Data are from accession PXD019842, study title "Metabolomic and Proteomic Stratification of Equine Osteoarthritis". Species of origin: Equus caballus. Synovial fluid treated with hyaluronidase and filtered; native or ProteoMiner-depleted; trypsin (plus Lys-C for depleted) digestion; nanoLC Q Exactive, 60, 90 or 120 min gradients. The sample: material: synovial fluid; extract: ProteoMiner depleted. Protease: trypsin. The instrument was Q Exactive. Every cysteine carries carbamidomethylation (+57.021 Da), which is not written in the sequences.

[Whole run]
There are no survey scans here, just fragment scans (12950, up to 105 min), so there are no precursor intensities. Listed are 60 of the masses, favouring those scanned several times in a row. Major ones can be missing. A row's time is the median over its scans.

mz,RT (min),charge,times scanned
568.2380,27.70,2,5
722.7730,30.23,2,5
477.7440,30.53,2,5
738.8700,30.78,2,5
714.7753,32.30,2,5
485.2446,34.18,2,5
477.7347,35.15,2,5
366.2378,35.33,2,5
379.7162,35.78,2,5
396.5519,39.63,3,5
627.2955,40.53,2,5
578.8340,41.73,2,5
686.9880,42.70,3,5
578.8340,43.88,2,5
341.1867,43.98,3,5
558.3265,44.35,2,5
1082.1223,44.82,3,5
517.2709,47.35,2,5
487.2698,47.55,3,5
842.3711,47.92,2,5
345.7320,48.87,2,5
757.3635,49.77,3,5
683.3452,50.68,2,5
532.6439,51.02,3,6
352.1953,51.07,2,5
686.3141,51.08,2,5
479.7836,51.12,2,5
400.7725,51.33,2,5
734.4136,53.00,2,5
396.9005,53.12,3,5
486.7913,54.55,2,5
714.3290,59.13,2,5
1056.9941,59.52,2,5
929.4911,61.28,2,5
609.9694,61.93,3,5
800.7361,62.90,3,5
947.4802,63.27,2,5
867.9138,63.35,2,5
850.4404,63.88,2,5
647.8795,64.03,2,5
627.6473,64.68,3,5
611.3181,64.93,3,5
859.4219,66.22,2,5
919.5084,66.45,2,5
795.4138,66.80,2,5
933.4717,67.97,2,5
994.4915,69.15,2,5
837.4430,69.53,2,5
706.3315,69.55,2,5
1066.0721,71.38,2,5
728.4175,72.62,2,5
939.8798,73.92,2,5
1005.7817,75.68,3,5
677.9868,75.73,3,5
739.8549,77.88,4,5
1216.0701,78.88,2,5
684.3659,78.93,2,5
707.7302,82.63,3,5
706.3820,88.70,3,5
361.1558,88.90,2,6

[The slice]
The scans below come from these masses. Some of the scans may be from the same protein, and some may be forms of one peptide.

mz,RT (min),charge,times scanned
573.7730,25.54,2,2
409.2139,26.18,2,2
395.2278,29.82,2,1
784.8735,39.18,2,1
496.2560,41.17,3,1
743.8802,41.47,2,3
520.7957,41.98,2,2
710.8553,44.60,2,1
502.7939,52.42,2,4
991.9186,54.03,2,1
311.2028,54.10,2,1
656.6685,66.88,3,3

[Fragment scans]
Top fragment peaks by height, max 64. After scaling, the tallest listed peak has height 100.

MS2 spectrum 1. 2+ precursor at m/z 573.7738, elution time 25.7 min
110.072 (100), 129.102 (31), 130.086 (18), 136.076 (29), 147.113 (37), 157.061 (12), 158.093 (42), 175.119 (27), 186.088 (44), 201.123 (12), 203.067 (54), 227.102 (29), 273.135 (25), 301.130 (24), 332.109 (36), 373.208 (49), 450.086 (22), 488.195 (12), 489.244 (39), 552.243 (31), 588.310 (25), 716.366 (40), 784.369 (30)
Putative IDs: {"SDEVQVGQER": 0.99}
Source protein: Complement C3 (C3, A0A9L0RG95)
Ion assignments:
y1 175.119
y4 489.244
y5 588.310
y6 716.366
b2 203.067
b3 332.109
y1-NH3 158.093

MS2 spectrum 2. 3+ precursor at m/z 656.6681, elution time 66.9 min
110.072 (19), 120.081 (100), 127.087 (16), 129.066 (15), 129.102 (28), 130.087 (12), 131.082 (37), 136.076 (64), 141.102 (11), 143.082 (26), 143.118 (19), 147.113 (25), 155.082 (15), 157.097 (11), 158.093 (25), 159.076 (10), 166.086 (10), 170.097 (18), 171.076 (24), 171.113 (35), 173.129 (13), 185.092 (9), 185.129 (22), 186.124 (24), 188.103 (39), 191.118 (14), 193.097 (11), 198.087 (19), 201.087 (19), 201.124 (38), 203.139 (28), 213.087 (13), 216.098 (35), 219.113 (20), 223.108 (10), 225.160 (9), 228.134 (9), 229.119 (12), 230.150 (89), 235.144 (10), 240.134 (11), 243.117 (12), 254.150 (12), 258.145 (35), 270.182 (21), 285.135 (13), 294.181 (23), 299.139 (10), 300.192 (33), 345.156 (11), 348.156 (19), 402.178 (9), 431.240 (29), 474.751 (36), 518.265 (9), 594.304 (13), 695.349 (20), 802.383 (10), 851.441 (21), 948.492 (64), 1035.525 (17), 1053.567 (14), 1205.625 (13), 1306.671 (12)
Putative IDs: {"NTFAEVTGLSPGVTYHFK": 0.99}
Source protein: Fibronectin (FN1, Q28377)
Ion assignments:
y1 147.113
y2 294.181
y3 431.240
y4 594.304
y5 695.349
y7 851.441
y8 948.492
y8(2+) 474.751
y9 1035.525
y9(2+) 518.265
y11 1205.625
y12 1306.671
b2 216.098
y1-H2O 129.102
y1-NH3 130.087
b2-H2O 198.087
b3-H2O 345.156
a2 188.103
int. PG-CO 127.087
int. TG-CO 131.082
int. GL-CO 143.118
int. PG 155.082
int. GV 157.097
int. TG 159.076
int. GL 171.113
int. VT-CO 173.129
int. SP 185.092
int. FA-CO 191.118
int. AE 201.087
int. VT 201.124
int. FA 219.113
int. EV 229.119
int. VTG-H2O 240.134
int. PGV 254.150
int. VTG 258.145
int. HF 285.135
int. FAE 348.156
int. TYH 402.178
imm(H) 110.072
imm(F) 120.081
imm(Y) 136.076

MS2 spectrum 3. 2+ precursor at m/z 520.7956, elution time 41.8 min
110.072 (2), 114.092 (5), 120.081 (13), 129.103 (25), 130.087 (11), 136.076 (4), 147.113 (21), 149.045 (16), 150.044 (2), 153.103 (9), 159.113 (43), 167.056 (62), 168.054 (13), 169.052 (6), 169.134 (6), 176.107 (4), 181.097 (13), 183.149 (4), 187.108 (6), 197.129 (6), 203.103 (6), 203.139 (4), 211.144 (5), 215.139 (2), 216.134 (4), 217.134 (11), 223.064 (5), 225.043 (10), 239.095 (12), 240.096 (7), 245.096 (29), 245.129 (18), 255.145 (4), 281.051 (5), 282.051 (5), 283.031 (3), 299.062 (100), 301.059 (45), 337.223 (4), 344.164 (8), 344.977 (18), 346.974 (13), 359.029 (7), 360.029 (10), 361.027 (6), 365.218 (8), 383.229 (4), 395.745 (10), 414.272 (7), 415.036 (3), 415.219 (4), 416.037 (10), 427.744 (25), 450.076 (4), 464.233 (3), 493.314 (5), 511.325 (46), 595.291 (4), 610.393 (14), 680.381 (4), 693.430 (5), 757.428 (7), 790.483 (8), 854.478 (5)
Putative IDs: {"SVPM[Oxidation]VPPGIK": 0.99}
Source protein: Lumican (LUM, A0A9L0T021)
Ion assignments:
y1 147.113
y4 414.272
y5 511.325
y6 610.393
y7 757.428
y8 854.478
y8(2+) 427.744
b2 187.108
y1-H2O 129.103
y1-NH3 130.087
y7-CH4SO 693.430
y8-CH4SO 790.483
y8-CH4SO(2+) 395.745
a2 159.113
int. VPM[Oxidation] 344.164
int. PPGI 365.218
int. PM[Oxidation]VPPG 595.291

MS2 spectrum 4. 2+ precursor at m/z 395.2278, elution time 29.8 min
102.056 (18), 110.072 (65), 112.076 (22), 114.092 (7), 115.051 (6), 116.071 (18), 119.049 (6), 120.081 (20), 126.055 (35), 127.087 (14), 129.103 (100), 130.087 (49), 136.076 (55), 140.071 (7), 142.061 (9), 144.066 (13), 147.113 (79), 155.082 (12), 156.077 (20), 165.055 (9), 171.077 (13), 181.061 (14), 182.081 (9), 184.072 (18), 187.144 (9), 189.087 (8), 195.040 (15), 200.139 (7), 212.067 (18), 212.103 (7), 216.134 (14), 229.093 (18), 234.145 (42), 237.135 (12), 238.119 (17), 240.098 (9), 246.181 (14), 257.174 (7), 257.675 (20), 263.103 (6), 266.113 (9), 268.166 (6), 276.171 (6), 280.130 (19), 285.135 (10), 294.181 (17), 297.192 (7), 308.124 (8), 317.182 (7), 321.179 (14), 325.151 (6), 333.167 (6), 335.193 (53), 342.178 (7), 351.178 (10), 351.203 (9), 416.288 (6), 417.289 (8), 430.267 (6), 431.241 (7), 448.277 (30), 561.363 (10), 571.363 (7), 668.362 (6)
Putative IDs: {"NNLLTSK": 0.99}
Source protein: Guanine deaminase (GDA, A0A9L0RZV4)
Ion assignments:
y1 147.113
y2 234.145
y3 335.193
y4 448.277
y5 561.363
b2 229.093
b3 342.178
y1-H2O 129.103
y1-NH3 130.087
y2-H2O 216.134
y3-H2O 317.182
y4-H2O 430.267
b2-NH3 212.067
b3-NH3 325.151

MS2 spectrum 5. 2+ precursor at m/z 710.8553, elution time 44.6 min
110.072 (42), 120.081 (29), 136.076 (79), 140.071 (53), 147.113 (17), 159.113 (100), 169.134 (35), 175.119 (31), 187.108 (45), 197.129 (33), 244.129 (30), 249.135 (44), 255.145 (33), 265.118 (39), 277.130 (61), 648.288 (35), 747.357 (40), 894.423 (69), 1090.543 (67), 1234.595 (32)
Putative IDs: {"SVGSPVFVCQANR": 0.99}
Source protein: Sushi, von Willebrand factor type A, EGF and pentraxin domain-containing protein 1 (SVEP1, F6Z058)
Ion assignments:
y1 175.119
y5 648.288
y6 747.357
y7 894.423
y9 1090.543
y11 1234.595
b2 187.108
b3 244.129
a2 159.113
int. PV-CO 169.134
int. PV 197.129
imm(F) 120.081

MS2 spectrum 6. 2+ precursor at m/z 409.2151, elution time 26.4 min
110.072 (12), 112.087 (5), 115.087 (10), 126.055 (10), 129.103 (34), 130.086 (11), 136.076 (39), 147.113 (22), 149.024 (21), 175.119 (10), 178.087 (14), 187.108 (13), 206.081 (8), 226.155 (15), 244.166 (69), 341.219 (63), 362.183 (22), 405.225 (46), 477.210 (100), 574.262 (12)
Putative IDs: {"SNFQPPK": 0.85, "something else": 0.15}
Source protein: Mitogen-activated protein kinase kinase kinase kinase (MAP4K3, A0A5F5PFS4)
Ion assignments:
y1 147.113
y2 244.166
y3 341.219
b4 477.210
b5 574.262
y1-H2O 129.103
y1-NH3 130.086
y2-H2O 226.155

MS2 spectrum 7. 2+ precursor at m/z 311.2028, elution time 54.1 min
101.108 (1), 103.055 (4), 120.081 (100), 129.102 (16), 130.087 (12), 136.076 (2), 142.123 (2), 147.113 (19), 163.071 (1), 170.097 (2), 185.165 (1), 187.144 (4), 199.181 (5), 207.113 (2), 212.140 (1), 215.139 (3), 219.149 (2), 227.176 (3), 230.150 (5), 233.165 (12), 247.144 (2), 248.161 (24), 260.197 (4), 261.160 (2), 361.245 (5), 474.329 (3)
Putative IDs: none found

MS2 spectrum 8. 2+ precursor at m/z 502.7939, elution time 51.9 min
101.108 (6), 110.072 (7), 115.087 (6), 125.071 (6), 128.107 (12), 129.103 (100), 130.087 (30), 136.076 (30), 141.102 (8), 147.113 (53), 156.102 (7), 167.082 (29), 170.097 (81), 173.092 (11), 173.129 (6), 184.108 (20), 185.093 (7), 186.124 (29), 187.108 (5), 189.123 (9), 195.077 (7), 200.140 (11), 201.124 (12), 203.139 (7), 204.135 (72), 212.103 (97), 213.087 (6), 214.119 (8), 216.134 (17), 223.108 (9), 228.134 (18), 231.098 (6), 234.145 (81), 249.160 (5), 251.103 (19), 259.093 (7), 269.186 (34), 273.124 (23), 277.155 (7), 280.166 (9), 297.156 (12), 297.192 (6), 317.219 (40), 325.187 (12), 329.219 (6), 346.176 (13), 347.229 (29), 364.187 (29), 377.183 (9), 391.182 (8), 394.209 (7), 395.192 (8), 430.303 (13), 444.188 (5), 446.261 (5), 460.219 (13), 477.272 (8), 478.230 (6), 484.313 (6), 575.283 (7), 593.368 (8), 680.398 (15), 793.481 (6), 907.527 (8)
Putative IDs: {"PNISYIIGK": 0.99}
Source protein: Complement C3 (C3, A0A9L0RG95)
Ion assignments:
y1 147.113
y2 204.135
y3 317.219
y4 430.303
y5 593.368
y6 680.398
y7 793.481
y8 907.527
b2 212.103
b3 325.187
b5 575.283
y1-H2O 129.103
y1-NH3 130.087
y2-H2O 186.124
y2-NH3 187.108
b2-NH3 195.077
b4-H2O 394.209
b4-NH3 395.192
a2 184.108
int. ISY-H2O 346.176
int. ISY 364.187
int. ISYI 477.272
int. NISY 478.230
imm(K) 101.108
imm(Y) 136.076

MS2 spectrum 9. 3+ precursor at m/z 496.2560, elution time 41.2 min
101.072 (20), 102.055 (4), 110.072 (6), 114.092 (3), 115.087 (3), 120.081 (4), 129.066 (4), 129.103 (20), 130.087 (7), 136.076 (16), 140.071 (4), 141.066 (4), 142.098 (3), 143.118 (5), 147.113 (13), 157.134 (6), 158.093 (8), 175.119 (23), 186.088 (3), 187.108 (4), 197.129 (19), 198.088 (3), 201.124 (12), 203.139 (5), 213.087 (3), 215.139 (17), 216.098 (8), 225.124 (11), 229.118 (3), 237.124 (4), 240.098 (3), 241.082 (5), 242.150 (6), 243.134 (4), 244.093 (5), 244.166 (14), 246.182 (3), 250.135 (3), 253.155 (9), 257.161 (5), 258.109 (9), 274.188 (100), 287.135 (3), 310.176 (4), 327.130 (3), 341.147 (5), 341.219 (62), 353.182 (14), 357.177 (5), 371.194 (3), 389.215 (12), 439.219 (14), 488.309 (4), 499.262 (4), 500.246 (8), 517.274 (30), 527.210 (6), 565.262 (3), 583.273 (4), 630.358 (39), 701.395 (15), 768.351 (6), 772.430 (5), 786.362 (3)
Putative IDs: {"ELQETNAALQDVR": 0.99}
Source protein: Cartilage oligomeric matrix protein (COMP, F6U3D3)
Ion assignments:
y1 175.119
y2 274.188
y3 389.215
y4 517.274
y5 630.358
y6 701.395
y7 772.430
b2 243.134
b3 371.194
b7 786.362
y1-NH3 158.093
y2-NH3 257.161
y4-H2O 499.262
y4-NH3 500.246
y4-H2O(2+) 250.135
b2-H2O 225.124
b3-H2O 353.182
b5-H2O 583.273
b7-H2O 768.351
a1 102.055
a2 215.139
int. NA 186.088
int. TN-H2O 198.088
int. TN 216.098
int. QE-H2O 240.098
int. LQ 242.150
int. QD 244.093
int. QE 258.109
int. TNA 287.135
int. LQD 357.177
imm(Q) 101.072

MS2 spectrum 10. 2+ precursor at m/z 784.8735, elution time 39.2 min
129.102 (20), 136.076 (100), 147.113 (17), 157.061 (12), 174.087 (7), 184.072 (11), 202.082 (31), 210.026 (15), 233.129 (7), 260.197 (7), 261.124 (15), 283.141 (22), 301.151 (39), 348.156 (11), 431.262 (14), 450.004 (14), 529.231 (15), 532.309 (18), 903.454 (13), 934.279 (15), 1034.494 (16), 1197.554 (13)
Putative IDs: {"NSVAYMDQQTGNLK": 0.99}
Source protein: Collagen type I alpha 1 chain (COL1A1, A0A9L0RB71)
Ion assignments:
y1 147.113
y2 260.197
y4 431.262
y5 532.309
y8 903.454
y9 1034.494
y10 1197.554
b2 202.082
b3 301.151
y1-H2O 129.102
b2-H2O 184.072
b3-H2O 283.141
a2 174.087
imm(Y) 136.076

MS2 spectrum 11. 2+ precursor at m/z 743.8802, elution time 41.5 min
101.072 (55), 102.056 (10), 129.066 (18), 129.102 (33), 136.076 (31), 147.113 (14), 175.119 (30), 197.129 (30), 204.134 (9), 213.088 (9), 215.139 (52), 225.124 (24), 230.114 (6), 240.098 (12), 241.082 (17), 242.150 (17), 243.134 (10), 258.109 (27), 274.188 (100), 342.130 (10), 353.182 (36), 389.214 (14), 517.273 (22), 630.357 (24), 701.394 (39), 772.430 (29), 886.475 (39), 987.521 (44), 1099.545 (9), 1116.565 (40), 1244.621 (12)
Same neutral mass as scan 9, at another charge and at about the same time. Shared peaks include scan 9's b2, y1, y2, y3, y4, y5, y6 and y7.
Putative IDs: {"ELQETNAALQDVR": 0.99}
Source protein: Cartilage oligomeric matrix protein (COMP, F6U3D3)
Ion assignments:
y1 175.119
y2 274.188
y3 389.214
y4 517.273
y5 630.357
y6 701.394
y7 772.430
y8 886.475
y9 987.521
y10 1116.565
y11 1244.621
b2 243.134
y10-NH3 1099.545
b2-H2O 225.124
b3-H2O 353.182
a1 102.056
a2 215.139
int. QE-CO 230.114
int. QE-H2O 240.098
int. LQ 242.150
int. QE 258.109
imm(Q) 101.072

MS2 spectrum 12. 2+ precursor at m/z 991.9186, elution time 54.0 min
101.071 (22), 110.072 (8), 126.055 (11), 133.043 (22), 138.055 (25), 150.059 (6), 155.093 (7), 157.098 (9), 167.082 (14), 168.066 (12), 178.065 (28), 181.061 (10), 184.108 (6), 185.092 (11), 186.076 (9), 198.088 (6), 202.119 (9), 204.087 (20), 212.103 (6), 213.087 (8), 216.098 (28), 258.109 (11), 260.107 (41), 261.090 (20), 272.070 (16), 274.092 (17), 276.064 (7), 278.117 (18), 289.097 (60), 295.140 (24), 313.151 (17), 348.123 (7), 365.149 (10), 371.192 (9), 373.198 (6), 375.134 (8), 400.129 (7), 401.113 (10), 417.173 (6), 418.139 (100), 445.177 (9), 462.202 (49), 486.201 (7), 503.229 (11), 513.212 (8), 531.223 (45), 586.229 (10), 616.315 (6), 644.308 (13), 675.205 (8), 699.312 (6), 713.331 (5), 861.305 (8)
Putative IDs: {"CQEILSVDCSTNNPSQM": 0.99}
Source protein: Clusterin (CLU, Q29482)
Ion assignments:
y1 150.059
y2 278.117
y3 365.149
y4 462.202
b2 289.097
b3 418.139
b4 531.223
b5 644.308
y2-H2O 260.107
y2-NH3 261.090
y3-NH3 348.123
y4-NH3 445.177
b2-NH3 272.070
b3-H2O 400.129
b3-NH3 401.113
b4-H2O 513.212
b6-H2O 713.331
a1 133.043
a4 503.229
a5 616.315
int. PS-CO 157.098
int. PS-H2O 167.082
int. NP-CO 184.108
int. PS 185.092
int. TN-H2O 198.088
int. NP 212.103
int. TN 216.098
int. QE 258.109
int. DC 276.064
int. PSQ-H2O 295.140
int. PSQ 313.151
int. QEI 371.192
int. VDC 375.134
int. STNN 417.173
imm(Q) 101.071

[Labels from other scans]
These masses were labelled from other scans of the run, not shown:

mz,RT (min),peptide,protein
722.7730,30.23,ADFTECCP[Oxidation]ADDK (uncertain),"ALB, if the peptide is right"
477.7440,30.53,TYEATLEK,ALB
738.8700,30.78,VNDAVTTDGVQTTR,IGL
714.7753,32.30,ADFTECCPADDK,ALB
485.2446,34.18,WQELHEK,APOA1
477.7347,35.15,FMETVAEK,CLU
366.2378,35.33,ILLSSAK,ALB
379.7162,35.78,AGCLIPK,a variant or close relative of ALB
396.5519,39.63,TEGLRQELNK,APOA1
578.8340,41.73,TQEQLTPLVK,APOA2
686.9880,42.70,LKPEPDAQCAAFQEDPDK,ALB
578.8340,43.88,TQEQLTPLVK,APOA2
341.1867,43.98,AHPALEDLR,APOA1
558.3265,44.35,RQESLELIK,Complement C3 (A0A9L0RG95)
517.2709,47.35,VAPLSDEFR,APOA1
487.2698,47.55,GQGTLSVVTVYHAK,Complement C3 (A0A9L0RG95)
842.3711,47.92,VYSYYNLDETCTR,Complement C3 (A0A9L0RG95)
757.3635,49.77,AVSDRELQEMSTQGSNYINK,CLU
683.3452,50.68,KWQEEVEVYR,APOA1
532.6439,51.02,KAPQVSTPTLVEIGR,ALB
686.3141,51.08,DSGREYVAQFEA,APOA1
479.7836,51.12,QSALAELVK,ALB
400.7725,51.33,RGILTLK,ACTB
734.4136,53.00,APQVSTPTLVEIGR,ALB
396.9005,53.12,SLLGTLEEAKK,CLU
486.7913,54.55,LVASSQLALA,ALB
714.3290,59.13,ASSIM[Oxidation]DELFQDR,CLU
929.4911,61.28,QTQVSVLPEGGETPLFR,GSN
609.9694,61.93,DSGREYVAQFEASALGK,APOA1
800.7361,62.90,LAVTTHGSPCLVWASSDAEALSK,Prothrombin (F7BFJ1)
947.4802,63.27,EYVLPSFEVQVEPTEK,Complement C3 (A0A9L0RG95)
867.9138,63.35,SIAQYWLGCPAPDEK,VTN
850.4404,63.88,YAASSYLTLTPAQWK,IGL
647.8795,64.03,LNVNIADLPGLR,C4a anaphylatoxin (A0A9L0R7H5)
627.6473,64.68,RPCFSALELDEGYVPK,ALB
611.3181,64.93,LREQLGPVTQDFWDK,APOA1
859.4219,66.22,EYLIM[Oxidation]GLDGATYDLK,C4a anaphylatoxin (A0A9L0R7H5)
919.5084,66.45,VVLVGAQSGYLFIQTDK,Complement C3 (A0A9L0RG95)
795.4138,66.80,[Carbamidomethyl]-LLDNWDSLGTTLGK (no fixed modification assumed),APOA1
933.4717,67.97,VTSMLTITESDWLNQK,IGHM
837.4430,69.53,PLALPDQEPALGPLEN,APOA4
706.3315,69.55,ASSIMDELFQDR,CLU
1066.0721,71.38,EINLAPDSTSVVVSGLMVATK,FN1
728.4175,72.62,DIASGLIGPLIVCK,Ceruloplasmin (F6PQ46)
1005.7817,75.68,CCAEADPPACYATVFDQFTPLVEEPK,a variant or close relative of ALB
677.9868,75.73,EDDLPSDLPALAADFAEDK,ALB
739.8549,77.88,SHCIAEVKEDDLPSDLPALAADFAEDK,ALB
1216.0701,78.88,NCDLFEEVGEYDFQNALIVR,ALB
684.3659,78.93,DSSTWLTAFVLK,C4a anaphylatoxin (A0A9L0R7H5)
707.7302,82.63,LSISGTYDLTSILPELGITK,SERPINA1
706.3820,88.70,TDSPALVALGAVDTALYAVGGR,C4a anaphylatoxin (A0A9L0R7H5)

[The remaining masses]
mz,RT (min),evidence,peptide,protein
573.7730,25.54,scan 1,SDEVQVGQER,Complement C3 (A0A9L0RG95)
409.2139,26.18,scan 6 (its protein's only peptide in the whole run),SNFQPPK,MAP4K3 (rests on one peptide)
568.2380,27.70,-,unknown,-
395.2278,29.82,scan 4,NNLLTSK,GDA
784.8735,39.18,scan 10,NSVAYMDQQTGNLK,COL1A1
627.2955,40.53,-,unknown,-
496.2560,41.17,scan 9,ELQETNAALQDVR,COMP
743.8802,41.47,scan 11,ELQETNAALQDVR,COMP
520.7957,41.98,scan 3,SVPM[Oxidation]VPPGIK,LUM
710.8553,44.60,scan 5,SVGSPVFVCQANR,SVEP1
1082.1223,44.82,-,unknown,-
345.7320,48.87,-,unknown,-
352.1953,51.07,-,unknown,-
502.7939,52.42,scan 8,PNISYIIGK,Complement C3 (A0A9L0RG95)
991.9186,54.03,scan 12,CQEILSVDCSTNNPSQM,CLU
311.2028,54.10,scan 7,unknown,-
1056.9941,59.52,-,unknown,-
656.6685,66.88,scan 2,NTFAEVTGLSPGVTYHFK,FN1
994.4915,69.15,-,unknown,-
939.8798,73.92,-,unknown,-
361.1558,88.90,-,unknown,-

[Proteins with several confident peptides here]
- Scans 1 and 8: 2 peptides of Complement C3 (C3, A0A9L0RG95). These scans cover residues 1646-1655 and 1689-1697 of its 1736 residues.